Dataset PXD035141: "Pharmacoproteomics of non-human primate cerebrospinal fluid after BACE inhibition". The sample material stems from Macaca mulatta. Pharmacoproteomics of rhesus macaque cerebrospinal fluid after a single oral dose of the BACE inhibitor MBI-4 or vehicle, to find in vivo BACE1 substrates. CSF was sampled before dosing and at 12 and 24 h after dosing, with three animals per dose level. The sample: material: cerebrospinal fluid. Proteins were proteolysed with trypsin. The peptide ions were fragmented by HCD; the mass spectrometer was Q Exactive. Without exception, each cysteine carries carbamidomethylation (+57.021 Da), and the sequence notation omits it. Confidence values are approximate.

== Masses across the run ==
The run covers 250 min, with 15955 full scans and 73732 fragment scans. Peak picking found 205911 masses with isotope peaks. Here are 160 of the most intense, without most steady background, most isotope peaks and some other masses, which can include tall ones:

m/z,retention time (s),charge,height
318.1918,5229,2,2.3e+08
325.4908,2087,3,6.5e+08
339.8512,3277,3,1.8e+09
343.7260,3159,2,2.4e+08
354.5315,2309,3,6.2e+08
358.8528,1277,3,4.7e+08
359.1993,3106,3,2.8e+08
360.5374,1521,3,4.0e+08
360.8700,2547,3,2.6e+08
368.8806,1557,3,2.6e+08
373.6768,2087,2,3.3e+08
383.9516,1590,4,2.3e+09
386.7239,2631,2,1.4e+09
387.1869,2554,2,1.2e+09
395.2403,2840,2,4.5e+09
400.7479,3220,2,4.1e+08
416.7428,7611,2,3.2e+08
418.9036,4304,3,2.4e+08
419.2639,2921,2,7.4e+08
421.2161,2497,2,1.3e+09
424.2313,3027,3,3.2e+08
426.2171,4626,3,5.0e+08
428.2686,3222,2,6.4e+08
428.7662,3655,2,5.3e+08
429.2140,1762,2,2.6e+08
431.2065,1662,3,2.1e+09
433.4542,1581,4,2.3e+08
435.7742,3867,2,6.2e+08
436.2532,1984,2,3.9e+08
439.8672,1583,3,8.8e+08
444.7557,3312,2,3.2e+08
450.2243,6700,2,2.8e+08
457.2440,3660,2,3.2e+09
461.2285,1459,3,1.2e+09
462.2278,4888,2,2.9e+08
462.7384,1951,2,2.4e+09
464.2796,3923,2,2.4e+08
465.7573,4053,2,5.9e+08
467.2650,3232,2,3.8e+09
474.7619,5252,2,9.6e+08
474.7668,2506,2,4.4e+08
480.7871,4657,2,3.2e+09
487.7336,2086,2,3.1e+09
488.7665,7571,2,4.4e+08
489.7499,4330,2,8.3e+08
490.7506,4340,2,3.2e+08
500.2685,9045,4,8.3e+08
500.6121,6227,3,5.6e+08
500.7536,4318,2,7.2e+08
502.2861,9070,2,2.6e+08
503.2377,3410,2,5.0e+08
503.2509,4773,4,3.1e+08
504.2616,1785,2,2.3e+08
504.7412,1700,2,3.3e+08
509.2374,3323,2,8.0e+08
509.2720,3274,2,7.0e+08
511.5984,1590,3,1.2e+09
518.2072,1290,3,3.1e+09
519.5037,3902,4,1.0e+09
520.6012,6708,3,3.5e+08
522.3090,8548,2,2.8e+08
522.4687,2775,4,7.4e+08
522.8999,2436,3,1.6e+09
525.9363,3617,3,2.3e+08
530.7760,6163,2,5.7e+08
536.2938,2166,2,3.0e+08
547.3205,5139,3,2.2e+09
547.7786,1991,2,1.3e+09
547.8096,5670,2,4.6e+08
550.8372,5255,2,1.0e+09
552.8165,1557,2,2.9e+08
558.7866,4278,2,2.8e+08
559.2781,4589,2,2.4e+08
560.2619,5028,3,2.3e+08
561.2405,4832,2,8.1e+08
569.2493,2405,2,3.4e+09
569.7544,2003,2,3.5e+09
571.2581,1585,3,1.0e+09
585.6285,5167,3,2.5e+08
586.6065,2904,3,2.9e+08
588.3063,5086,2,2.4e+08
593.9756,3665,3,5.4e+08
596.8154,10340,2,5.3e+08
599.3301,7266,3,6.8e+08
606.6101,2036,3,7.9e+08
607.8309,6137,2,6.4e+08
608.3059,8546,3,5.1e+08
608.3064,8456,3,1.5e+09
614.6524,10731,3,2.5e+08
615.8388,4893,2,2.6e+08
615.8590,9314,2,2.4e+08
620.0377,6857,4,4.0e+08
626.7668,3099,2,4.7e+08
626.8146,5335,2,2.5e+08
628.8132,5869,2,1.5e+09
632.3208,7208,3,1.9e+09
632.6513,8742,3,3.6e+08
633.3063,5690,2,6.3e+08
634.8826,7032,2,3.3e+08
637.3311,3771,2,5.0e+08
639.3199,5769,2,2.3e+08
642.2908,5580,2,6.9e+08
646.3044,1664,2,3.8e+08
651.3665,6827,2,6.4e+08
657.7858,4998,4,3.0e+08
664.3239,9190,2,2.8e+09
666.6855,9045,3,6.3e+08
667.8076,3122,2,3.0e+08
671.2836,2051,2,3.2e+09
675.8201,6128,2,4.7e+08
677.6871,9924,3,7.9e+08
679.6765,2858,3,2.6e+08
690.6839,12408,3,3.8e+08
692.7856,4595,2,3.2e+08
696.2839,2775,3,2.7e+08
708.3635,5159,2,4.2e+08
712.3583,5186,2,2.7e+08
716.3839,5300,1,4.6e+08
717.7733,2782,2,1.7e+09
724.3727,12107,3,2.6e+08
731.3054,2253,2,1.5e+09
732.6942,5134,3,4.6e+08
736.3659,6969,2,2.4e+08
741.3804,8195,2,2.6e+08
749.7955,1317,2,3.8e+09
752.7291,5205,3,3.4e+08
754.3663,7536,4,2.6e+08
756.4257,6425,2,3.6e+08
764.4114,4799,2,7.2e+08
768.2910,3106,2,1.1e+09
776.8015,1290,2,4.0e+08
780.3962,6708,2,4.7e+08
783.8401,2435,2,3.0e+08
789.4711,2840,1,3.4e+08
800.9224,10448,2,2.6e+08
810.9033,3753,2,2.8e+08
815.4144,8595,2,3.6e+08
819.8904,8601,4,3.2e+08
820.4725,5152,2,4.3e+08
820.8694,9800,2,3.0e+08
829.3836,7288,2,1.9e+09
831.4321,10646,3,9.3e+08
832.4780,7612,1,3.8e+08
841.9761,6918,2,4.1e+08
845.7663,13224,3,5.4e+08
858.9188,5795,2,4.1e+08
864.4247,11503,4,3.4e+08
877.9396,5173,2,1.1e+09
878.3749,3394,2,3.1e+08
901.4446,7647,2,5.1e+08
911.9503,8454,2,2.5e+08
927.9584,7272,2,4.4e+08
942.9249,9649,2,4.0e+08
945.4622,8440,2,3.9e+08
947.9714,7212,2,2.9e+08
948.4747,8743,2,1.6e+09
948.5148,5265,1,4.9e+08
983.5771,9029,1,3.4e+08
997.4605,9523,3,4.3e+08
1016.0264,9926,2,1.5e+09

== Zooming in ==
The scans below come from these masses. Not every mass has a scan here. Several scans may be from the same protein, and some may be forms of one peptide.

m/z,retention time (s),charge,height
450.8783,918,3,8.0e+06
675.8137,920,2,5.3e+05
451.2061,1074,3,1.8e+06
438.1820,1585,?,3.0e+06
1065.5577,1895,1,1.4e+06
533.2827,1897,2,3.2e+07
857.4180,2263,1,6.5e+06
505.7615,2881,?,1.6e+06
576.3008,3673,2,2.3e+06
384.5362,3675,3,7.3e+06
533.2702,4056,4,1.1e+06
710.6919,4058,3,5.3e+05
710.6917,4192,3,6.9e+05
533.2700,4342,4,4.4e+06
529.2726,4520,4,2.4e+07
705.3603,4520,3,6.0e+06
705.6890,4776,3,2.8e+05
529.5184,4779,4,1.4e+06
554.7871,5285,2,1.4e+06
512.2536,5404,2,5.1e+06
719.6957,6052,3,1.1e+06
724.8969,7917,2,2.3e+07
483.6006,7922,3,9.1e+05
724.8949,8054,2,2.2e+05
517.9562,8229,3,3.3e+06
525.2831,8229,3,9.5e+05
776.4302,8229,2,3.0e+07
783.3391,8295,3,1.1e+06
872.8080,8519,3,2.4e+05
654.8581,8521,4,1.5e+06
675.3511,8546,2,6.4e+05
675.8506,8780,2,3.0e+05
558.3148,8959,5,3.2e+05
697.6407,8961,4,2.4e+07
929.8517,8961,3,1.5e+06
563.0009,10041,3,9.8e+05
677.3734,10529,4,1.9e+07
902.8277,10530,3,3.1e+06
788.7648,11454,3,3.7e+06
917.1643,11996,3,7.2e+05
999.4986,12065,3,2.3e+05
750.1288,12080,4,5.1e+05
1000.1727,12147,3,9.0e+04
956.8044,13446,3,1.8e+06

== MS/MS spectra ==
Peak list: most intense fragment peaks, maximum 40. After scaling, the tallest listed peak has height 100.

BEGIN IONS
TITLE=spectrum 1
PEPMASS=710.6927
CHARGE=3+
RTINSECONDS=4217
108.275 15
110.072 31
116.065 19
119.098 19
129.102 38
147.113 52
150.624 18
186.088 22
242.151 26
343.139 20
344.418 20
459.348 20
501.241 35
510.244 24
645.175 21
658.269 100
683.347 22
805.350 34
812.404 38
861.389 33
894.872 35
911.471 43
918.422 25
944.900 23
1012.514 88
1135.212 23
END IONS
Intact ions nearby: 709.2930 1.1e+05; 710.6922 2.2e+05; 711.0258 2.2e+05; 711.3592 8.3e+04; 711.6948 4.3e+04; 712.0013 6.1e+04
Putative peptide: M(+15.99)RPSTDTITVTVENSHGLR (prob. 90%)
Protein: Complement C4-B preproprotein (C4B, H9YW54)
Fragment annotation:
ion	m/z
H immonium	110.07
b9-H2O++	501.24
b9++	510.24
y6	683.35
b7	805.35
y7	812.40
y8	911.47
b8	918.42
y9	1012.51

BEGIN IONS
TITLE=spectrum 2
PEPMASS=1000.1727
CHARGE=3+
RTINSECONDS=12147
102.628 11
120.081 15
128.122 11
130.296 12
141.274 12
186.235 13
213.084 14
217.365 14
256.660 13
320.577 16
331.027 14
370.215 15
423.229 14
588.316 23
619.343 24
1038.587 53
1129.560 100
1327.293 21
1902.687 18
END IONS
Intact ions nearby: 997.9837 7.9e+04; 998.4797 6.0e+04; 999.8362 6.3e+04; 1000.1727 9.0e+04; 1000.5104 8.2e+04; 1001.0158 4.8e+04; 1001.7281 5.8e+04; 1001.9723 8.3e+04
Putative peptide: KDVYLPSSIFQDDFVIPDISEPGTWK picked at isotope +2 (prob. 60%)
Protein: Complement C4-B preproprotein (C4B, H9YW54), if the peptide is right
Fragment annotation:
ion	m/z
F immonium	120.08
y5	588.32
b5	619.34
y10	1129.56

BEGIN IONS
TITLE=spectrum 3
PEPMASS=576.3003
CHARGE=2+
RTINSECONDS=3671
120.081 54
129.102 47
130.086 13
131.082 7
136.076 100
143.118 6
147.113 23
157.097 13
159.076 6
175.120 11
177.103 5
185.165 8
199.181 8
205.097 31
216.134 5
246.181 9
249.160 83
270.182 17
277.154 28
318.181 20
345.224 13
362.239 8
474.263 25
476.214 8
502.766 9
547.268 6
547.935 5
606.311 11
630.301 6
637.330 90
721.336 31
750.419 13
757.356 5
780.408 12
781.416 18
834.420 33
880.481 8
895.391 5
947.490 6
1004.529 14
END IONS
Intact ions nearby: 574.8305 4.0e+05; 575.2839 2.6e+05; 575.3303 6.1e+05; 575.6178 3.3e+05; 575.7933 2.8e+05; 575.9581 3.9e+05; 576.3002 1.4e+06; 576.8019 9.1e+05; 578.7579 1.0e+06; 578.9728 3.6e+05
Putative peptide: FGLLDEDSKK (prob. 99%)
Protein: a variant or close relative of Complement C4-B preproprotein (C4B, H9YW54)
Fragment annotation:
ion	m/z
F immonium	120.08
y1-H2O	129.10
y1-NH3	130.09
y1	147.11
a2	177.10
b2	205.10
b3	318.18
y3	362.24
y9++	502.77
y5	606.31
y6	721.34
y7	834.42
y9	1004.53

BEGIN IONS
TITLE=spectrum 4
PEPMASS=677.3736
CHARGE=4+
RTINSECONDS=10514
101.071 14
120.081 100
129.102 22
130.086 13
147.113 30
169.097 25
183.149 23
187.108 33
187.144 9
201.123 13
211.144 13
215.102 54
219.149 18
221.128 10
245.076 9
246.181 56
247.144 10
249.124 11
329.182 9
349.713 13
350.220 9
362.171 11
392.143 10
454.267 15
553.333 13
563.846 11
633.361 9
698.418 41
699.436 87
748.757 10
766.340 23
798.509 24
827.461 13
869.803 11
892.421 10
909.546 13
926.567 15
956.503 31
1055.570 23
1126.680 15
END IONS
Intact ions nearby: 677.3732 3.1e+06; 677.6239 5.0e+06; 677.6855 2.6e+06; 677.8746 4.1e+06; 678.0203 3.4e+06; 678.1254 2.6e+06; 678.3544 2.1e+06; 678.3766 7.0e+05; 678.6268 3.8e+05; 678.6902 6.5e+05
Putative peptide: VDFTLSSDRDFALLSLQVPLKDVK (prob. 90%)
Protein: Complement C4-B preproprotein (C4B, H9YW54)
Fragment annotation:
ion	m/z
Q immonium	101.07
F immonium	120.08
y1-H2O	129.10
y1-NH3	130.09
y1	147.11
internal PL-CO	183.15
a2	187.11
internal LS	201.12
internal PL	211.14
b2	215.10
internal FT-CO	221.13
y2	246.18
internal FT	249.12
internal SLQ	329.18
y6++	350.22
b3	362.17
internal PLKD	454.27
internal PLKDV	553.33
y10++	563.85
y6	699.44
y20+++	748.76
y7	798.51
y23+++	869.80
y8-NH3	909.55
y8	926.57
y10	1126.68
Likely interfering peptide: VFDEFQPLVEEPQNLVK (3+), giving b2 247.14, y6 698.42, b6 766.34, y7 827.46, y8 956.50, y9 1055.57

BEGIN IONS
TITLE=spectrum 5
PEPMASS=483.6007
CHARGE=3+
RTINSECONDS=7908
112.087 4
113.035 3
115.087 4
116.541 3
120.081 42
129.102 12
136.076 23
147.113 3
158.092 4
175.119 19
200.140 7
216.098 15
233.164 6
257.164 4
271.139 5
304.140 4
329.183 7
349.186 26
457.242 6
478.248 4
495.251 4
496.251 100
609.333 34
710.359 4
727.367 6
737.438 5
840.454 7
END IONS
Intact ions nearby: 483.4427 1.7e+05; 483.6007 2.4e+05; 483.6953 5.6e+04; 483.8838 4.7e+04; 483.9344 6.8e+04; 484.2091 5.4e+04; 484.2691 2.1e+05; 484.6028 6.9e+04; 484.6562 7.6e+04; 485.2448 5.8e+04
Putative peptide: TNIQGVNLLFSSR (prob. 99%)
Protein: Complement C4-B preproprotein (C4B, H9YW54)
Fragment annotation:
ion	m/z
R-NH3 immonium	112.09
F immonium	120.08
y1-NH3	158.09
y1	175.12
b2	216.10
internal GVN	271.14
b3	329.18
y3	349.19
b4	457.24
y4-H2O	478.25
y4	496.25
y5	609.33
b7-NH3	710.36
b7	727.37
b8	840.45

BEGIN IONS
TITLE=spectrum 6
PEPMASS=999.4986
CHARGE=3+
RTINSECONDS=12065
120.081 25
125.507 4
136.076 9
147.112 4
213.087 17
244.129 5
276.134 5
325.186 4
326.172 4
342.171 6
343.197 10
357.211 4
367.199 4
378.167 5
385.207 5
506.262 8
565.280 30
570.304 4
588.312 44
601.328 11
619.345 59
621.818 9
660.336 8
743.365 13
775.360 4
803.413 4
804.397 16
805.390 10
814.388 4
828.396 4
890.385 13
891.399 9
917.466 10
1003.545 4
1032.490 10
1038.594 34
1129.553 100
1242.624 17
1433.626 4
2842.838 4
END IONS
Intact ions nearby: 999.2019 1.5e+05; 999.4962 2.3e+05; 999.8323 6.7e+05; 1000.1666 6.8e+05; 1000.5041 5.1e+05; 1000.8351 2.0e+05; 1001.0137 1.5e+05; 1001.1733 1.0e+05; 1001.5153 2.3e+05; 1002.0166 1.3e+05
Putative peptide: KDVYLPSSIFQDDFVIPDISEPGTWK (prob. 99%)
Protein: Complement C4-B preproprotein (C4B, H9YW54)
Fragment annotation:
ion	m/z
F immonium	120.08
Y immonium	136.08
y1	147.11
internal PD	213.09
b2	244.13
internal FQ	276.13
b3-H2O	325.19
b3-NH3	326.17
b3	343.20
internal DVY	378.17
internal LPSS	385.21
b4	506.26
y10++	565.28
y5-H2O	570.30
y5	588.31
b5-H2O	601.33
b5	619.35
y11++	621.82
internal PSSIFQ	660.34
y7	804.40
b14++	828.40
y8	917.47
b9	1003.55
y9	1032.49
y10	1129.55
y11	1242.62

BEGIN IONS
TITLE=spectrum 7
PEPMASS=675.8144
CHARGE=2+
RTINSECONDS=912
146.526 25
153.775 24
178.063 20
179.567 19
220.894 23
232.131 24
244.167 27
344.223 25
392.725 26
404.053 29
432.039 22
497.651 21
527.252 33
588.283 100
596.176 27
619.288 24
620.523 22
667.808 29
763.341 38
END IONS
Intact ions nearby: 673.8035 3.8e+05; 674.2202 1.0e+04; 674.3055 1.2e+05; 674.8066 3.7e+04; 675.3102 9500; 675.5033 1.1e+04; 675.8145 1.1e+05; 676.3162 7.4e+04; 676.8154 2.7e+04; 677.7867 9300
Putative peptide: NPSHNNVPCSPK (prob. 60%)
Protein: Complement C4-B preproprotein (C4B, H9YW54), if the peptide is right
Fragment annotation:
ion	m/z
y2	244.17
y5	588.28
b7	763.34

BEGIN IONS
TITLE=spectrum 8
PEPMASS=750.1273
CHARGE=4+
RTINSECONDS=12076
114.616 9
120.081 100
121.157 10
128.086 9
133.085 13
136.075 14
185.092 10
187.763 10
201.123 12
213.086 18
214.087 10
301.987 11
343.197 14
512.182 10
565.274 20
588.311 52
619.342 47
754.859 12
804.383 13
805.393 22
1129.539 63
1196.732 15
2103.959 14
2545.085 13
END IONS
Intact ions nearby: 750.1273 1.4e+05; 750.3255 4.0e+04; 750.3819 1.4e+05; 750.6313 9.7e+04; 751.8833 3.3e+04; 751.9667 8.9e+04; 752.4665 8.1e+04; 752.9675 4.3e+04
Putative peptide: KDVYLPSSIFQDDFVIPDISEPGTWK picked at isotope +1 (prob. 60%)
Protein: Complement C4-B preproprotein (C4B, H9YW54), if the peptide is right
Fragment annotation:
ion	m/z
F immonium	120.08
Y immonium	136.08
internal PS	185.09
internal SI	201.12
internal PD	213.09
b3	343.20
y10++	565.27
y5	588.31
b5	619.34
b13++	754.86
y7	804.38
y7 M+1	805.39
y10	1129.54

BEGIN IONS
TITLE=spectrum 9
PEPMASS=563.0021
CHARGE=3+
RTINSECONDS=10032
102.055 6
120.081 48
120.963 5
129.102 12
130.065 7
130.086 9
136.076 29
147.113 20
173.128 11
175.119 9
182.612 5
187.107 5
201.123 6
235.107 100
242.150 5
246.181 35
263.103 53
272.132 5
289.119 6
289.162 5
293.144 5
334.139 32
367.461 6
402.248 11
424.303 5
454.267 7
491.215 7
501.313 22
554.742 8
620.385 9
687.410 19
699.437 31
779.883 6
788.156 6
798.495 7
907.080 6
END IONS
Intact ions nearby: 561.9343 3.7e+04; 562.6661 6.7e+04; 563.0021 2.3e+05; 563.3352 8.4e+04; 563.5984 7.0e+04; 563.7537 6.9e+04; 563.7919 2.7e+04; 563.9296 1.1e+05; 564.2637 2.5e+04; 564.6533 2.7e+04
Putative peptide: DFALLSLQVPLKDVK picked at isotope +1 (prob. 99%)
Protein: Complement C4-B preproprotein (C4B, H9YW54)
Fragment annotation:
ion	m/z
F immonium	120.08
y1-H2O	129.10
y1-NH3	130.09
y1	147.11
internal LS-CO	173.13
internal LS	201.12
a2	235.11
internal LQ	242.15
y2	246.18
b2	263.10
b3	334.14
internal PLKD	454.27
y11++	620.39
y6	699.44

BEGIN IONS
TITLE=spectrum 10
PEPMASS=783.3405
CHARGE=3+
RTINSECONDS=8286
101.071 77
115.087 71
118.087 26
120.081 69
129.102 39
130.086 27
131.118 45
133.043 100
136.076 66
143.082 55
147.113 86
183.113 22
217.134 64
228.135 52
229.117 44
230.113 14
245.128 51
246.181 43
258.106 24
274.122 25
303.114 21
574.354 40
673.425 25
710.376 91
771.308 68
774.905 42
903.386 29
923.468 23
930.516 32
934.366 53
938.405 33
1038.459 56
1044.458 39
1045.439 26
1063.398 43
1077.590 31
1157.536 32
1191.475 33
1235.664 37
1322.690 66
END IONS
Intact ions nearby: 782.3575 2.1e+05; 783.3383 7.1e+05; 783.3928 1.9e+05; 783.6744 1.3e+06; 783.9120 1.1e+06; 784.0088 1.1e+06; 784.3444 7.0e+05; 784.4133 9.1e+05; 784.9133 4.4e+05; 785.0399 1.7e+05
Putative peptide: not identified

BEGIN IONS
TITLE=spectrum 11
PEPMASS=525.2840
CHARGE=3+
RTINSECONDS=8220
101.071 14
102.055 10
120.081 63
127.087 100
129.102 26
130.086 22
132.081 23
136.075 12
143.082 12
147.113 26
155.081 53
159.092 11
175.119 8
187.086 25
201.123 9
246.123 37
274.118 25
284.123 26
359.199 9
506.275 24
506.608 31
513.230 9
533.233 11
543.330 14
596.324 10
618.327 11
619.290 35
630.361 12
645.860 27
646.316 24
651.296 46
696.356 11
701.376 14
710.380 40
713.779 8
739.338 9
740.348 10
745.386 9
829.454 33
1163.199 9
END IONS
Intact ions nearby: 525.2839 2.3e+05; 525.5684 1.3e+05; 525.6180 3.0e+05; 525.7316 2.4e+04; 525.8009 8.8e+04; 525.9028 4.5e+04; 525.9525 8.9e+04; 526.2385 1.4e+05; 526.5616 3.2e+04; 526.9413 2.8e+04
Putative peptide: none found

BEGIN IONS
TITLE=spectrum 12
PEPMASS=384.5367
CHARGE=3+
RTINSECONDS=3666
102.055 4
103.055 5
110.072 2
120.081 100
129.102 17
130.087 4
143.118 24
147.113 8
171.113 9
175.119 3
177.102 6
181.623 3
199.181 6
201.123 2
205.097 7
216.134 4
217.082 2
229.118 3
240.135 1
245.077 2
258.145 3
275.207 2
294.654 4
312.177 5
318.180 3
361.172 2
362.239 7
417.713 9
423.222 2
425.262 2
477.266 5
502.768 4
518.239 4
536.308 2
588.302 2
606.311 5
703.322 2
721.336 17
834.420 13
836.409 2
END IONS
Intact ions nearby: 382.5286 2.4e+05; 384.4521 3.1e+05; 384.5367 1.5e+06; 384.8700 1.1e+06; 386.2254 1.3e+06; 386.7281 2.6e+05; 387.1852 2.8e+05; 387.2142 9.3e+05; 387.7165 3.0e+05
Same neutral mass as scan 3, in a different charge state and at about the same time. Recurring here: scan 3's b2, b3, y1, y3, y5, y6, y7 and y9++.
Putative peptide: FGLLDEDSKK (prob. 99%)
Protein: a variant or close relative of Complement C4-B preproprotein (C4B, H9YW54)
Fragment annotation:
ion	m/z
E immonium	102.06
F immonium	120.08
y1-H2O	129.10
y1-NH3	130.09
internal GL-CO	143.12
y1	147.11
internal GL	171.11
a2	177.10
y3++	181.62
internal LD-CO	201.12
b2	205.10
internal SK	216.13
internal DE-CO	217.08
internal LD	229.12
internal DE	245.08
y2	275.21
y5-H2O++	294.65
b3	318.18
y6++	361.17
y3	362.24
y7++	417.71
y4	477.27
y9++	502.77
y5-H2O	588.30
y5	606.31
y6-H2O	703.32
y6	721.34
y7	834.42

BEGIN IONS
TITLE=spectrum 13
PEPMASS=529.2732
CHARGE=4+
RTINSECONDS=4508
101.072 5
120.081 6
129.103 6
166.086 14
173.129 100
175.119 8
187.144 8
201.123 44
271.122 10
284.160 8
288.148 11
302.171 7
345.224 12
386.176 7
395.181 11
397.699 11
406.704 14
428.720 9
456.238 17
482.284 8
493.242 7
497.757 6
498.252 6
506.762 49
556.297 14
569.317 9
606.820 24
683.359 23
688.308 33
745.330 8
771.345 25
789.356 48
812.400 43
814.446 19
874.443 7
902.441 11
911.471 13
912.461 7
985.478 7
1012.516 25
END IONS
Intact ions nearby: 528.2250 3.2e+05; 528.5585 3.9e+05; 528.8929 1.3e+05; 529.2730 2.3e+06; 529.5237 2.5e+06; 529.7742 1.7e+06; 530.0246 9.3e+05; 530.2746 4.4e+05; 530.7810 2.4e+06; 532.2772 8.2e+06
Relative to scan 1, the neutral mass is about 15.99 Da lighter. The peaks in common include that scan's y6, y7, y8 and y9. Moved by the same mass: that scan's b7 to 789.36, b8 to 902.44.
Putative peptide: MRPSTDTITVTVENSHGLR (prob. 99%)
Protein: Complement C4-B preproprotein (C4B, H9YW54)
Fragment annotation:
ion	m/z
internal TV-CO	173.13
y1	175.12
internal TV	201.12
b2-NH3	271.12
internal TVT-H2O	284.16
b2	288.15
internal TVT	302.17
y3	345.22
b7-H2O++	386.18
b7++	395.18
y7-H2O++	397.70
y7++	406.70
y8++	456.24
y4	482.28
b9-H2O++	493.24
y9-H2O++	497.76
y9-NH3++	498.25
y9++	506.76
y10++	556.30
y5	569.32
y11++	606.82
y6	683.36
b6	688.31
b7-H2O	771.35
b7	789.36
y7	812.40
a8	874.44
b8	902.44
y8	911.47
b9-H2O	985.48
y9	1012.52

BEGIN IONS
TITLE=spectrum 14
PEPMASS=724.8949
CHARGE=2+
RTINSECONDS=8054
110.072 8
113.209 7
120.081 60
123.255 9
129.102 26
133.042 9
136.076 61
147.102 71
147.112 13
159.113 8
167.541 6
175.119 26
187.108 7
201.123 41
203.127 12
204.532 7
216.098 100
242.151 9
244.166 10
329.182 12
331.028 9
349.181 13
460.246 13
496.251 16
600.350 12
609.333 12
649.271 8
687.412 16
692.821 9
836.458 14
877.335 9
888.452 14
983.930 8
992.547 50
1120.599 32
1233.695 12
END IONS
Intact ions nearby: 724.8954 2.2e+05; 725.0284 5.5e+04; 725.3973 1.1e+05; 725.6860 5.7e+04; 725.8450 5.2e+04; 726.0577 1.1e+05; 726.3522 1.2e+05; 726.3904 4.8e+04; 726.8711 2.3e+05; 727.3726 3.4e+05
The same neutral mass as scan 5, at another charge, but 2 min later. The peaks in common include scan 5's b2, b3, y1, y3, y4 and y5.
Putative peptide: TNIQGVNLLFSSR (prob. 99%)
Protein: Complement C4-B preproprotein (C4B, H9YW54)
Fragment annotation:
ion	m/z
F immonium	120.08
y1	175.12
b2	216.10
internal IQ	242.15
b3	329.18
y3	349.18
y4	496.25
y5	609.33
y7	836.46
y9	992.55
y10	1120.60
y11	1233.70

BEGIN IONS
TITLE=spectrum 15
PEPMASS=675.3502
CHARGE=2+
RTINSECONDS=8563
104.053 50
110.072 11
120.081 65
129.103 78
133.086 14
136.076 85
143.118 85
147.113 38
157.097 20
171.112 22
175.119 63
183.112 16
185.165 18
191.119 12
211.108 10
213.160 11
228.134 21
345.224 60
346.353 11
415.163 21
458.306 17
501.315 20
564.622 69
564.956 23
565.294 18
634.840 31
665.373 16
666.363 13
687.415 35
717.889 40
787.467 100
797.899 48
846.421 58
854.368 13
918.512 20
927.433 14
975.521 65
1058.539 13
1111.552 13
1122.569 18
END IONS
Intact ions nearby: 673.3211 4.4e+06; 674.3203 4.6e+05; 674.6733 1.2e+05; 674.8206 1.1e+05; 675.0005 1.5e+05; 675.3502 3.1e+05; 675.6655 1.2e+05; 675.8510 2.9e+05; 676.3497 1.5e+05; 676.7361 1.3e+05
Putative peptide: LNM(+15.99)GMTDLLGLR (prob. 99%)
Protein: a variant or close relative of Complement C4-B preproprotein (C4B, H9YW54)
Fragment annotation:
ion	m/z
M immonium	104.05
y1	175.12
b2-NH3	211.11
b2	228.13
y3	345.22
b4-NH3	415.16
y4	458.31
y7	787.47
y8	918.51
y9	975.52
y10	1122.57

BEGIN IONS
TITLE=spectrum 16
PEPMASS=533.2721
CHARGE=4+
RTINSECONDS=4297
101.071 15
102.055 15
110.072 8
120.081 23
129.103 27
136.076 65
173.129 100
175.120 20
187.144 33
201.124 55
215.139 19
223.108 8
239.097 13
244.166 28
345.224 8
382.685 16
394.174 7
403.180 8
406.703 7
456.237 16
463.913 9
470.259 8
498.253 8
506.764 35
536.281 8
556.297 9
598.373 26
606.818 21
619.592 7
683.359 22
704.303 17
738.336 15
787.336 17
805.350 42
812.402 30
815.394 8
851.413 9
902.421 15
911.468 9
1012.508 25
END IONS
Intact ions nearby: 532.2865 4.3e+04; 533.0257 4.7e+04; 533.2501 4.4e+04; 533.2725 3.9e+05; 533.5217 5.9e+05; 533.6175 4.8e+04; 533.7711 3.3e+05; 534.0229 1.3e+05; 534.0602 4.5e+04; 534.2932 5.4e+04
Same neutral mass as scan 1, at another charge. Recurring here: that scan's b7, y6, y7, y8 and y9.
Putative peptide: M(+15.99)RPSTDTITVTVENSHGLR (prob. 99%)
Protein: Complement C4-B preproprotein (C4B, H9YW54)
Fragment annotation:
ion	m/z
E immonium	102.06
H immonium	110.07
y1	175.12
y3	345.22
b7-H2O++	394.17
b7++	403.18
y7++	406.70
y8++	456.24
y9-NH3++	498.25
y9++	506.76
y10++	556.30
y11++	606.82
y6	683.36
b6	704.30
b7-H2O	787.34
b7	805.35
y7	812.40
y8	911.47
y9	1012.51

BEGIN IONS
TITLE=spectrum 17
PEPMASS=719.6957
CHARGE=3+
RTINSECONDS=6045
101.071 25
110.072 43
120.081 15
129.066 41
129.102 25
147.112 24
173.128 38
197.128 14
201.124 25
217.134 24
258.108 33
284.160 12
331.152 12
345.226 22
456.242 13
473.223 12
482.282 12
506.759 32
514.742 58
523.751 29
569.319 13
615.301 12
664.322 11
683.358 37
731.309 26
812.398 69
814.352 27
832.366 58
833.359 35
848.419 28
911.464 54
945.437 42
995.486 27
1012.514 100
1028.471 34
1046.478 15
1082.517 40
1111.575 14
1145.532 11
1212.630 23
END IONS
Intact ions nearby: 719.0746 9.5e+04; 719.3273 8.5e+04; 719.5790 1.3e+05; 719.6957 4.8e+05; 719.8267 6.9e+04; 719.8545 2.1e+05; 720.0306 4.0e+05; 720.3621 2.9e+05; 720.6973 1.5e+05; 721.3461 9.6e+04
Relative to scan 13, the neutral mass is about 43.00 Da heavier. Recurring here: that scan's y4, y5, y6, y7, y8, y8++, y9 and y9++. Shifted by that mass: scan 13's b2 to 331.15, b6 to 731.31, b7 to 832.37, b8 to 945.44.
Putative peptide: (+43.01)-MRPSTDTITVTVENSHGLR (prob. 85%)
Protein: Complement C4-B preproprotein (C4B, H9YW54)
Fragment annotation:
ion	m/z
H immonium	110.07
internal TV-CO	173.13
internal TV	201.12
b2	331.15
y3	345.23
y8++	456.24
b8++	473.22
y4	482.28
y9++	506.76
b9-H2O++	514.74
b9++	523.75
y5	569.32
b11-NH3++	615.30
y6	683.36
b6	731.31
y7	812.40
b7-H2O	814.35
b7	832.37
y8	911.46
b8	945.44
y9-NH3	995.49
y9	1012.51
b9-H2O	1028.47
b9	1046.48
y10	1111.58
y11	1212.63

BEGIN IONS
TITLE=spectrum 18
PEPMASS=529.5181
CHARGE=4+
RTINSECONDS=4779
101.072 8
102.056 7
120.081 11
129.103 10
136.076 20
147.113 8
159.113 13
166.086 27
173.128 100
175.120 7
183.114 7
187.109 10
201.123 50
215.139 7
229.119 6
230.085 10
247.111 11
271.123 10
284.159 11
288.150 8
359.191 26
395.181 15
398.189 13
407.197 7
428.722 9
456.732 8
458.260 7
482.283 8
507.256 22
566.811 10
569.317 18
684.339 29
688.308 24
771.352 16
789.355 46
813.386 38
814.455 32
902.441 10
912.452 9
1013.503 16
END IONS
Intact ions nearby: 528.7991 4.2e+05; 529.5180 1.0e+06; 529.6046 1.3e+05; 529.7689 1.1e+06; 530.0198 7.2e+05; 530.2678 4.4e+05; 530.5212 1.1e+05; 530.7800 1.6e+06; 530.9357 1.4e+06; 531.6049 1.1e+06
Compared with scan 13, this peptide measures about 0.98 Da heavier. The peaks in common include that scan's b2, b6, b7, b7++, b8, y1, y4 and y5. Shifted by that mass, divided by the ion's charge: scan 13's y6 to 684.34, y7 to 813.39, y7++ to 407.20, y8 to 912.45, y8++ to 456.73.
Putative peptide: MRPSTDTITVTVEN(+0.98)SHGLR (prob. 99%)
Protein: Complement C4-B preproprotein (C4B, H9YW54)
Fragment annotation:
ion	m/z
E immonium	102.06
internal TV-CO	173.13
y1	175.12
internal TV-H2O	183.11
internal TV	201.12
internal TI	215.14
internal VE	229.12
b2-NH3	271.12
b2	288.15
b7++	395.18
y7-H2O++	398.19
y7++	407.20
y8++	456.73
y4	482.28
y9++	507.26
y5	569.32
y6	684.34
b6	688.31
b7-H2O	771.35
b7	789.36
y7	813.39
b8	902.44
y8	912.45
y9	1013.50

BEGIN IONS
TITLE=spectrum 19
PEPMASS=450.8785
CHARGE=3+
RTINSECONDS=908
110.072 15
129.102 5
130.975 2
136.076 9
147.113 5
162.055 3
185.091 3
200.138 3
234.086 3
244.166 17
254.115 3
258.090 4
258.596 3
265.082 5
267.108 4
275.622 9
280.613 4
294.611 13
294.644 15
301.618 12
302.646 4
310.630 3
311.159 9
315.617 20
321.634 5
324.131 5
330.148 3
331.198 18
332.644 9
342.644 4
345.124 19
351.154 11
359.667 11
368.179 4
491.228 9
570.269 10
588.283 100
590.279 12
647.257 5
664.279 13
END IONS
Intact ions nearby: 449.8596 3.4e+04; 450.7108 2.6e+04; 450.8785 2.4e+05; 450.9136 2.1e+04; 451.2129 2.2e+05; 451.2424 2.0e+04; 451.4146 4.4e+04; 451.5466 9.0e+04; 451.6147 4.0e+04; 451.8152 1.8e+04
Putative peptide: NPSHNNVPCSPK (prob. 99%)
Protein: Complement C4-B preproprotein (C4B, H9YW54)
Fragment annotation:
ion	m/z
H immonium	110.07
y1-H2O	129.10
y1	147.11
internal PS	185.09
y2	244.17
internal PC	258.09
b5-NH3++	267.11
b5++	275.62
y5++	294.64
b6-NH3++	324.13
y3	331.20
b6++	332.64
internal PCS	345.12
y4	491.23
y10++	570.27
y5	588.28
b6-NH3	647.26
b6	664.28

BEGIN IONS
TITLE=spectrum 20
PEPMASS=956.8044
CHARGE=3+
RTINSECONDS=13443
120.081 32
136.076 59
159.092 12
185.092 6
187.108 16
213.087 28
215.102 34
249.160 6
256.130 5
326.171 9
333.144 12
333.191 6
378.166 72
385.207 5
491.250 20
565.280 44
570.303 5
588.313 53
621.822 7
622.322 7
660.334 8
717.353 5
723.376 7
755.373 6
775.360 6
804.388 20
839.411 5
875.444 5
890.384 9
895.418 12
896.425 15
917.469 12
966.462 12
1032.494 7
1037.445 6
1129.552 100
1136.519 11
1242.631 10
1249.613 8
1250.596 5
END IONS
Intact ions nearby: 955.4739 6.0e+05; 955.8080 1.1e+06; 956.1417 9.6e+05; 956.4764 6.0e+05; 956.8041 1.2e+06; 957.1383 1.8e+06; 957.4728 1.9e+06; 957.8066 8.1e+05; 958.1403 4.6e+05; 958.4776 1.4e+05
Against scan 6, this peptide measures about 128.08 Da lighter. The peaks in common include that scan's y7, y8, y9, y10, y10++, y11 and y11++. Moved by the same mass: that scan's b5 to 491.25 (b4 here), b9 to 875.44 (b8 here).
Putative peptide: DVYLPSSIFQDDFVIPDISEPGTWK (prob. 99%)
Protein: Complement C4-B preproprotein (C4B, H9YW54)
Fragment annotation:
ion	m/z
F immonium	120.08
Y immonium	136.08
W immonium	159.09
internal PS	185.09
a2	187.11
internal PD	213.09
b2	215.10
internal PGT	256.13
internal IPD	326.17
y2	333.19
b3	378.17
internal LPSS	385.21
b4	491.25
y10++	565.28
y11++	621.82
y11++ M+1	622.32
internal PSSIFQ	660.33
y6	717.35
y7	804.39
b8	875.44
y8	917.47
y9	1032.49
y10	1129.55
y11	1242.63

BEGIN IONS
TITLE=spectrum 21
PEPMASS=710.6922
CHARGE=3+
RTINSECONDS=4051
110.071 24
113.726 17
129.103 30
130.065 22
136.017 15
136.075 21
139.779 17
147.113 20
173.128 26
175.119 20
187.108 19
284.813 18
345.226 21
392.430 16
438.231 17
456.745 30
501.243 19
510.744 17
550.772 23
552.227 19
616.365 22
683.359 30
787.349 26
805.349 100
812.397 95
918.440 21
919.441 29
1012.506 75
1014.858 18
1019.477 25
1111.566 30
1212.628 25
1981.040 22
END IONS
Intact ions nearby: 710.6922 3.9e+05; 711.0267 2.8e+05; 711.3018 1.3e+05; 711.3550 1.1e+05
The same precursor as scan 1, but 3 min earlier. The peaks in common include that scan's b7, b8, y6, y7 and y9.
Putative peptide: M(+15.99)RPSTDTITVTVENSHGLR (prob. 90%)
Protein: Complement C4-B preproprotein (C4B, H9YW54)
Fragment annotation:
ion	m/z
H immonium	110.07
y1	175.12
y3	345.23
b9-H2O++	501.24
b10-H2O++	550.77
y6	683.36
b7-H2O	787.35
b7	805.35
y7	812.40
b8	918.44
y9	1012.51
b9	1019.48
y10	1111.57
y11	1212.63

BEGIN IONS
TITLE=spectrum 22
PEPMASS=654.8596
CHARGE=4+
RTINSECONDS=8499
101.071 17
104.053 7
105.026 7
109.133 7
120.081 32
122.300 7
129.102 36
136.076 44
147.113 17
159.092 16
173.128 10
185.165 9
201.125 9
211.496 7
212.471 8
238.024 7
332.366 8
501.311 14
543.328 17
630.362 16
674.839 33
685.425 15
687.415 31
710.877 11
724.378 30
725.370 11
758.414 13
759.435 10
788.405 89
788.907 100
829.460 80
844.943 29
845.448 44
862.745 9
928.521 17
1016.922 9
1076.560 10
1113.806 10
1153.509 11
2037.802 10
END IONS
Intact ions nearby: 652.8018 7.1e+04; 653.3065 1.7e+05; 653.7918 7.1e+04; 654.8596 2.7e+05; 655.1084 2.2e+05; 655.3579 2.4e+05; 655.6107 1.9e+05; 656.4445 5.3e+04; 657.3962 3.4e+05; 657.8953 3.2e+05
Putative peptide: SCGLHQLLRGPEVQLVAQSPWLK (prob. 90%)
Protein: Complement C4-B preproprotein (C4B, H9YW54)
Fragment annotation:
ion	m/z
Q immonium	101.07
y1-H2O	129.10
y1	147.11
W immonium	159.09
y4	543.33
y5	630.36
b12++	674.84
b13++	724.38
y6	758.41
b14++	788.41
b14++ M+1	788.91
y7	829.46
b15++	844.94
b15++ M+1	845.45
y8	928.52

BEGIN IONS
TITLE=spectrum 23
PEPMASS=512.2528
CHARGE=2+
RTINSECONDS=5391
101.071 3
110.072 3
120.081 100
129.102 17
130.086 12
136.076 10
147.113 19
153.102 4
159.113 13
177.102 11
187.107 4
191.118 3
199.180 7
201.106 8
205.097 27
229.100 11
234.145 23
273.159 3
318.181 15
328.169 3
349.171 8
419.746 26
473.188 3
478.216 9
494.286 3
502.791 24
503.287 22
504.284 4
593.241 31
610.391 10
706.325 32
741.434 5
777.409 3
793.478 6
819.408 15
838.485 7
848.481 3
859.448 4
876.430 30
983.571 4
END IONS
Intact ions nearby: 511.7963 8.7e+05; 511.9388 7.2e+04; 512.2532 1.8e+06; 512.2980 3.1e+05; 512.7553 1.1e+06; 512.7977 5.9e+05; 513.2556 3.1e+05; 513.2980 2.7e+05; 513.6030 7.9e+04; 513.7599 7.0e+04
Compared with scan 3, this peptide measures about 128.10 Da lighter. Shared peaks include scan 3's b2, b3 and y1. Moved by the same mass: that scan's y3 to 234.15 (y2 here), y5 to 478.22 (y4 here), y6 to 593.24 (y5 here), y7 to 706.33 (y6 here), y9 to 876.43 (y8 here).
Putative peptide: FGLLDEDSK (prob. 99%)
Protein: a variant or close relative of Complement C4-B preproprotein (C4B, H9YW54)
Fragment annotation:
ion	m/z
F immonium	120.08
y1-H2O	129.10
y1-NH3	130.09
y1	147.11
a2	177.10
b2	205.10
y2	234.15
b3	318.18
y3	349.17
internal LDED	473.19
y4	478.22
y5	593.24
y6	706.33
y7	819.41
y8	876.43

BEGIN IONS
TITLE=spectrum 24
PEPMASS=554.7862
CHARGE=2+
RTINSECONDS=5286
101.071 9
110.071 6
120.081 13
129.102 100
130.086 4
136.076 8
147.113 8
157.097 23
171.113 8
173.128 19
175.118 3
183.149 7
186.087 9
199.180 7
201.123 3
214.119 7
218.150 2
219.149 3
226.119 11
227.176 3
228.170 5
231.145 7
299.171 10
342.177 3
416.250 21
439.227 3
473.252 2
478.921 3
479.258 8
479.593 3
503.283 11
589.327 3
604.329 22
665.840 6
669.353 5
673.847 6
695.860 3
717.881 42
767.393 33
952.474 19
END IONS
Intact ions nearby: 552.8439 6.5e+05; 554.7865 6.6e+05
Putative peptide: (+43.01)-LGQYTSPTAK (prob. 90%)
Protein: a variant or close relative of Complement C4-B preproprotein (C4B, H9YW54)
Fragment annotation:
ion	m/z
Q immonium	101.07
a1	129.10
y1-NH3	130.09
Y immonium	136.08
y1	147.11
b1	157.10
internal GQ	186.09
y2-NH3	201.12
b2	214.12
y2	218.15
b3	342.18
y4	416.25
y8-H2O++	439.23
y5	503.28
y6	604.33
y7	767.39
y9	952.47

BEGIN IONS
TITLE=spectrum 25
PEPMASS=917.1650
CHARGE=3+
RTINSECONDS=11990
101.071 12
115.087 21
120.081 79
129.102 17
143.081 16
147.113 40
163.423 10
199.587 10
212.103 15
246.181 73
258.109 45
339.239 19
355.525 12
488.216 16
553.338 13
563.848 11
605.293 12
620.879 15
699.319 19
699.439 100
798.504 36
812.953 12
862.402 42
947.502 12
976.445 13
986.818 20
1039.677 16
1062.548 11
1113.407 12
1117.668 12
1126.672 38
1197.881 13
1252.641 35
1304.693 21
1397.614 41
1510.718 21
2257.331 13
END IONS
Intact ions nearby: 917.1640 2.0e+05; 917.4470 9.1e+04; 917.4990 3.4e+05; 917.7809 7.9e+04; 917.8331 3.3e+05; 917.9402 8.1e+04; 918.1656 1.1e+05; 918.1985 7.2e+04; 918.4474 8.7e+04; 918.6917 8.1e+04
Putative peptide: (+43.01)-VDFTLSSDRDFALLSLQVPLKDVK (prob. 30%)
Protein: Complement C4-B preproprotein (C4B, H9YW54), if the peptide is right
Fragment annotation:
ion	m/z
Q immonium	101.07
a1	115.09
F immonium	120.08
y1-H2O	129.10
b1	143.08
y1	147.11
y2	246.18
b2	258.11
internal PLK	339.24
b4-H2O	488.22
internal PLKDV	553.34
y10++	563.85
b12++	699.32
y6	699.44
y7	798.50
y10	1126.67
b22++	1252.64
b12	1397.61
b13	1510.72

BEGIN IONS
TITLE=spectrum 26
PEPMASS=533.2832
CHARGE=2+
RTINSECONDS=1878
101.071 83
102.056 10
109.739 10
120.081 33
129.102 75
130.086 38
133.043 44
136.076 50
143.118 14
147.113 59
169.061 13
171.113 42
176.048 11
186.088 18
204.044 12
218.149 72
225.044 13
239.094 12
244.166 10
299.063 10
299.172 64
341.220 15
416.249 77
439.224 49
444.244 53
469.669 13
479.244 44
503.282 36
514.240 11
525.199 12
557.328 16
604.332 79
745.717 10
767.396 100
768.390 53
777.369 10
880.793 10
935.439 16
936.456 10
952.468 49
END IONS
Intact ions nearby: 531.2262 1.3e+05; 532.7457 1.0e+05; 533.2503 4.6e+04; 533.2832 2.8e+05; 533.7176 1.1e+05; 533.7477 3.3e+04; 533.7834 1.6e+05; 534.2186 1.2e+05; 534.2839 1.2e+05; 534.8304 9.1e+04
Compared with scan 24, the neutral mass is about 43.01 Da lighter. Shared peaks include that scan's y1, y2, y4, y5, y6, y7 and y9. Shifted by that mass: scan 24's b2 to 171.11, b3 to 299.17.
Putative peptide: LGQYTSPTAK (prob. 99%)
Protein: a variant or close relative of Complement C4-B preproprotein (C4B, H9YW54)
Fragment annotation:
ion	m/z
Q immonium	101.07
y1-H2O	129.10
y1-NH3	130.09
Y immonium	136.08
a2	143.12
y1	147.11
b2	171.11
internal GQ	186.09
y2	218.15
b3	299.17
y4	416.25
y8-H2O++	439.22
y5	503.28
y6	604.33
y7	767.40
y9-NH3	935.44
y9	952.47

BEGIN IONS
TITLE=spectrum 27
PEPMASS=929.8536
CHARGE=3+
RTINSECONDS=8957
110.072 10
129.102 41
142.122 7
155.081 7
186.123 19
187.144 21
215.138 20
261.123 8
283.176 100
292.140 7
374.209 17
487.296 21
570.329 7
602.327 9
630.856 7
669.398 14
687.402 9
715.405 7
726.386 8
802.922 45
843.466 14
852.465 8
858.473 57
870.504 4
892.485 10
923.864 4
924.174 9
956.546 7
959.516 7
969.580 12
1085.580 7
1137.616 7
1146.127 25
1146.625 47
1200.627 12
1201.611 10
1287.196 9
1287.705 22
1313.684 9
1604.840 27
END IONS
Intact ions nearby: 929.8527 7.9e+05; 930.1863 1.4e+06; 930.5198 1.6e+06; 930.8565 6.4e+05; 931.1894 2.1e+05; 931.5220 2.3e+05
Putative peptide: ITPGKPYILTVPGHLDEIQLDIQAR (prob. 99%)
Protein: Complement C4-B preproprotein (C4B, H9YW54)
Fragment annotation:
ion	m/z
H immonium	110.07
internal PG	155.08
internal GK	186.12
a2	187.14
b2	215.14
internal PY	261.12
internal PGK	283.18
internal PGH	292.14
y3	374.21
y4	487.30
y5	602.33
b13++	669.40
internal PYILTV	687.40
y6	715.41
y14++	802.92
y7	843.47
y15++	852.47
y23+++	858.47
b8	870.50
p-H2O+++	923.86
p-NH3+++	924.17
y8	956.55
y17++	959.52
y9	1085.58
y20-NH3++	1137.62
y20++	1146.13
y20++ M+1	1146.63
y10	1200.63
y23++	1287.20
y23++ M+1	1287.71
y11	1313.68
y14	1604.84

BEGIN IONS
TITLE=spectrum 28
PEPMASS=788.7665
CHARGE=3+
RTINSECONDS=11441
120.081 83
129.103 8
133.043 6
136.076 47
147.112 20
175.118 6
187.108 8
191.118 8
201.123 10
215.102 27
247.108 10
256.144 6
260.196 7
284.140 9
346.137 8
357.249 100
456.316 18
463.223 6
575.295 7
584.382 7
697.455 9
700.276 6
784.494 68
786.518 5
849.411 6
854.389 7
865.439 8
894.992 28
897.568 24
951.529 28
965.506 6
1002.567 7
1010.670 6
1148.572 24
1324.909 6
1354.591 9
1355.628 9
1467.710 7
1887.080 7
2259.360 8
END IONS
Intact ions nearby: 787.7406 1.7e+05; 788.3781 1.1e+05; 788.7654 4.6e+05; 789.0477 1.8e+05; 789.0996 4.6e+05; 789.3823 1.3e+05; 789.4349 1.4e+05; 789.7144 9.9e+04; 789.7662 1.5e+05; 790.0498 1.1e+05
Against scan 4, this peptide measures about 342.19 Da lighter. The peaks in common include that scan's b2 and y1. Shifted by that mass: scan 4's y6 to 357.25 (y3 here), y7 to 456.32 (y4 here), y8 to 584.38 (y5 here), y10 to 784.49 (y7 here).
Putative peptide: VDFTLSSDRDFALLSLQVPLK (prob. 99%)
Protein: Complement C4-B preproprotein (C4B, H9YW54)
Fragment annotation:
ion	m/z
F immonium	120.08
y1-H2O	129.10
y1	147.11
a2	187.11
internal LS	201.12
b2	215.10
y2	260.20
y3	357.25
y4	456.32
b4	463.22
y5	584.38
y6	697.46
y7	784.49
y16++	894.99
y8	897.57
y17++	951.53
y9	1010.67
b13	1467.71

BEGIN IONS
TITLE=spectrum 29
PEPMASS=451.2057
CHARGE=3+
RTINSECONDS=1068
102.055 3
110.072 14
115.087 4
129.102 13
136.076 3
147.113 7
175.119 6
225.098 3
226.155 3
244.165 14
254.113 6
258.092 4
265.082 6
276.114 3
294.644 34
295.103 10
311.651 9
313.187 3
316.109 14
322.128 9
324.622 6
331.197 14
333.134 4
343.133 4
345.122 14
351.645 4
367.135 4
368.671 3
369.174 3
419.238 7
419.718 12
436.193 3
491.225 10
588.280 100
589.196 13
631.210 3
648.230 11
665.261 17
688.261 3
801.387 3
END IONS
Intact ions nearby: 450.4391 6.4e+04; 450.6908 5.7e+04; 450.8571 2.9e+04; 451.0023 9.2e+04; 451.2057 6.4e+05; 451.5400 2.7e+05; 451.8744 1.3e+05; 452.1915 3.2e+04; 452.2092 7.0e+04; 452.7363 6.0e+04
Compared with scan 19, this peptide measures about 0.98 Da heavier. The peaks in common include that scan's y1, y2, y3, y4, y5 and y5++. Moved by the same mass, divided by the ion's charge: that scan's b5++ to 276.11, b6 to 665.26, b6++ to 333.13.
Putative peptide: NPSHN(+0.98)NVPCSPK (prob. 65%) or N(+0.98)PSHNNVPCSPK (prob. 20%) or NPSHNN(+0.98)VPCSPK (prob. 10%)
Too few site-determining ions to place the modification firmly.
Protein: Complement C4-B preproprotein (C4B, H9YW54)
Fragment annotation under the best match:
ion	m/z
H immonium	110.07
y1-H2O	129.10
y1	147.11
internal SH	225.10
y2-H2O	226.16
y2	244.17
internal PC	258.09
b5++	276.11
y5++	294.64
y3-H2O	313.19
b6-NH3++	324.62
y3	331.20
b6++	333.13
internal PCS	345.12
internal HN(+0.98)N	367.14
b4	436.19
y4	491.23
y5	588.28
b6-NH3	648.23
b6	665.26
y7	801.39

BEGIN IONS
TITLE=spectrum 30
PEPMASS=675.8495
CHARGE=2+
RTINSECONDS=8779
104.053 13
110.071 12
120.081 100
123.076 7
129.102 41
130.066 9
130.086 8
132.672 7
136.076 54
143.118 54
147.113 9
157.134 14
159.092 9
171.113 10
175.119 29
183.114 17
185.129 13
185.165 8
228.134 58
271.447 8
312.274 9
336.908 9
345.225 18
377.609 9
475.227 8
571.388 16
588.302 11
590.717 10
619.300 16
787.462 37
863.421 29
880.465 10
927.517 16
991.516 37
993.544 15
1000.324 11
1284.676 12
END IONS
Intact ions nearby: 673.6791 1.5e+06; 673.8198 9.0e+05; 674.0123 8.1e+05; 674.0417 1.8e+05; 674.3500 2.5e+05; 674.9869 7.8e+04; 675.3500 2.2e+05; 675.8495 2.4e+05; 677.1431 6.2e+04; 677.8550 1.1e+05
Putative peptide: LNMGM(+15.99)TDLLGLR picked at isotope +1 (prob. 99%)
Protein: a variant or close relative of Complement C4-B preproprotein (C4B, H9YW54)
Fragment annotation:
ion	m/z
M immonium	104.05
y1	175.12
b2	228.13
y3	345.23
y5	571.39
y7	787.46
y9-CH4SO	927.52
y9	991.52

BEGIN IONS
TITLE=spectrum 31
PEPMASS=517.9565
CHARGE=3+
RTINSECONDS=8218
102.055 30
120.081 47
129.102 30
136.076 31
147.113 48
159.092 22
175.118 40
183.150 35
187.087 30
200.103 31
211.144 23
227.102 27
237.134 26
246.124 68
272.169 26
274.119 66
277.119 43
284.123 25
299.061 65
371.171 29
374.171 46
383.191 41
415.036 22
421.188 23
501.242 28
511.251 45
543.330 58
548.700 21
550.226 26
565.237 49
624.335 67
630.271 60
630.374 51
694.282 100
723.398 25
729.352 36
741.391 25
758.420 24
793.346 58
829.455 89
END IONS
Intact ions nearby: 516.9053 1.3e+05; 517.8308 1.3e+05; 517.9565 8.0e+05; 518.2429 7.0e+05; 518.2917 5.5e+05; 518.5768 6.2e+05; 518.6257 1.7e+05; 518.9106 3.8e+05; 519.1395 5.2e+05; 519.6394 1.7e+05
Compared with scan 22, the neutral mass is about 1064.56 Da lighter. Shared peaks include that scan's y1, y4, y6 and y7.
Putative peptide: GPEVQLVAQSPWLK (prob. 99%)
Protein: Complement C4-B preproprotein (C4B, H9YW54)
Fragment annotation:
ion	m/z
E immonium	102.06
y1-H2O	129.10
y1	147.11
W immonium	159.09
y4++	272.17
b3	284.12
internal SPW	371.17
b4	383.19
b5	511.25
y4	543.33
b6	624.34
b7	723.40
y6-NH3	741.39
y6	758.42
y7	829.46
Likely interfering peptide: SWFEPLVEDM(+15.99)QR (3+), giving y1 175.12, b2 274.12, b3 421.19, b4 550.23, y4 565.24, y5 694.28, y6 793.35

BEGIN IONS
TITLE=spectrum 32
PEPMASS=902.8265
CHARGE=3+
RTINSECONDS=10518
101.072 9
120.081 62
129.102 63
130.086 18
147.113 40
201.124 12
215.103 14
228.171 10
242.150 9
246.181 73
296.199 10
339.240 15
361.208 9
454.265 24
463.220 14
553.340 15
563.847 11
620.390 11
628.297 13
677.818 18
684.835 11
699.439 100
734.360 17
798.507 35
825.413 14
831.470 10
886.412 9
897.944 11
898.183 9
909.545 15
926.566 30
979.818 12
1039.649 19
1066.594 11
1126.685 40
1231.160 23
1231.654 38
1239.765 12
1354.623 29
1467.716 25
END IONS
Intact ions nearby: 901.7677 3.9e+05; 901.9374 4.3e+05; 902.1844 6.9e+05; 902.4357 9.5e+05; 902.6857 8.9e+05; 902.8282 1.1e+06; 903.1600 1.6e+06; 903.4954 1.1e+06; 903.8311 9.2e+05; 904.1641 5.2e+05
The same neutral mass as scan 4, at another charge and at about the same time. The peaks in common include that scan's b2, y1, y2, y6, y7, y8, y10 and y10++.
Putative peptide: VDFTLSSDRDFALLSLQVPLKDVK (prob. 99%)
Protein: Complement C4-B preproprotein (C4B, H9YW54)
Fragment annotation:
ion	m/z
Q immonium	101.07
F immonium	120.08
y1-H2O	129.10
y1-NH3	130.09
y1	147.11
internal LS	201.12
b2	215.10
y2-H2O	228.17
internal LQ	242.15
y2	246.18
internal PLK	339.24
y3	361.21
internal PLKD	454.27
b4	463.22
y10++	563.85
y11++	620.39
b12++	677.82
y6	699.44
b13++	734.36
y7	798.51
b15-H2O++	825.41
y22+++	831.47
y8-NH3	909.55
y8	926.57
y9	1039.65
y10	1126.69
b22++	1231.16
b22++ M+1	1231.65
y11	1239.77
b12	1354.62
b13	1467.72

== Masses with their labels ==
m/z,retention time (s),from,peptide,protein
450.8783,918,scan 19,NPSHNNVPCSPK,C4B
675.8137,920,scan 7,NPSHNNVPCSPK (uncertain),"C4B, if the peptide is right"
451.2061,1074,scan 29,NPSHN(+0.98)NVPCSPK (site uncertain),C4B
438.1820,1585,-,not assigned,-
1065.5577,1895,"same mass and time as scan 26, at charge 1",LGQYTSPTAK,a variant or close relative of C4B
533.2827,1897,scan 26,LGQYTSPTAK,a variant or close relative of C4B
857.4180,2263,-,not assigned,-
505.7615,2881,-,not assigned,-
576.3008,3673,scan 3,FGLLDEDSKK,a variant or close relative of C4B
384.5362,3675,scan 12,FGLLDEDSKK,a variant or close relative of C4B
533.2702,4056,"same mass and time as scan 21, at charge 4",M(+15.99)RPSTDTITVTVENSHGLR,C4B
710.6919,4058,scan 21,M(+15.99)RPSTDTITVTVENSHGLR,C4B
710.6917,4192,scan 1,M(+15.99)RPSTDTITVTVENSHGLR,C4B
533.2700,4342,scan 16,M(+15.99)RPSTDTITVTVENSHGLR,C4B
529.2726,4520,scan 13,MRPSTDTITVTVENSHGLR,C4B
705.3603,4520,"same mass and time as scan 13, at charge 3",MRPSTDTITVTVENSHGLR,C4B
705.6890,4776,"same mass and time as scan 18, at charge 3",MRPSTDTITVTVEN(+0.98)SHGLR,C4B
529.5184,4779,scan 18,MRPSTDTITVTVEN(+0.98)SHGLR,C4B
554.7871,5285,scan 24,(+43.01)-LGQYTSPTAK,a variant or close relative of C4B
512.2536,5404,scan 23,FGLLDEDSK,a variant or close relative of C4B
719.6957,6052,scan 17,(+43.01)-MRPSTDTITVTVENSHGLR,C4B
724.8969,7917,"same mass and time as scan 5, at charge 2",TNIQGVNLLFSSR,C4B
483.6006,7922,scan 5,TNIQGVNLLFSSR,C4B
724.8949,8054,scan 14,TNIQGVNLLFSSR,C4B
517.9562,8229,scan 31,GPEVQLVAQSPWLK,C4B
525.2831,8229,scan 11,not assigned,-
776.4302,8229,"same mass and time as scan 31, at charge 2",GPEVQLVAQSPWLK,C4B
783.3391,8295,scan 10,not assigned,-
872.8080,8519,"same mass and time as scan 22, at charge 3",SCGLHQLLRGPEVQLVAQSPWLK,C4B
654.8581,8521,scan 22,SCGLHQLLRGPEVQLVAQSPWLK,C4B
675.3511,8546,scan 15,LNM(+15.99)GMTDLLGLR,a variant or close relative of C4B
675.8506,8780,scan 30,LNMGM(+15.99)TDLLGLR picked at isotope +1,a variant or close relative of C4B
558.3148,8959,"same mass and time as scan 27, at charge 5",ITPGKPYILTVPGHLDEIQLDIQAR,C4B
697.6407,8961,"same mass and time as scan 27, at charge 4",ITPGKPYILTVPGHLDEIQLDIQAR,C4B
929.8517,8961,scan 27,ITPGKPYILTVPGHLDEIQLDIQAR,C4B
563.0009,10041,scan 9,DFALLSLQVPLKDVK picked at isotope +1,C4B
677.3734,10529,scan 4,VDFTLSSDRDFALLSLQVPLKDVK,C4B
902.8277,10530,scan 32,VDFTLSSDRDFALLSLQVPLKDVK,C4B
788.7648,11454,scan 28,VDFTLSSDRDFALLSLQVPLK,C4B
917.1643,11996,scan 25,(+43.01)-VDFTLSSDRDFALLSLQVPLKDVK (only a guess),"C4B, if the peptide is right"
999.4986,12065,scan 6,KDVYLPSSIFQDDFVIPDISEPGTWK,C4B
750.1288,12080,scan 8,KDVYLPSSIFQDDFVIPDISEPGTWK picked at isotope +1 (uncertain),"C4B, if the peptide is right"
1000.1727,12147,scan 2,KDVYLPSSIFQDDFVIPDISEPGTWK picked at isotope +2 (uncertain),"C4B, if the peptide is right"
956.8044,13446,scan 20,DVYLPSSIFQDDFVIPDISEPGTWK,C4B

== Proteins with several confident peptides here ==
- Scans 1, 3, 4, 5, 6, 9, 12, 13, 14, 15, 16, 17, 18, 19, 20, 21, 22, 23, 24, 26, 27, 28, 29, 30, 31 and 32: 15 peptides of Complement C4-B preproprotein (C4B, H9YW54) or of its close relatives. Scans 2, 7, 8 and 25 may belong here too.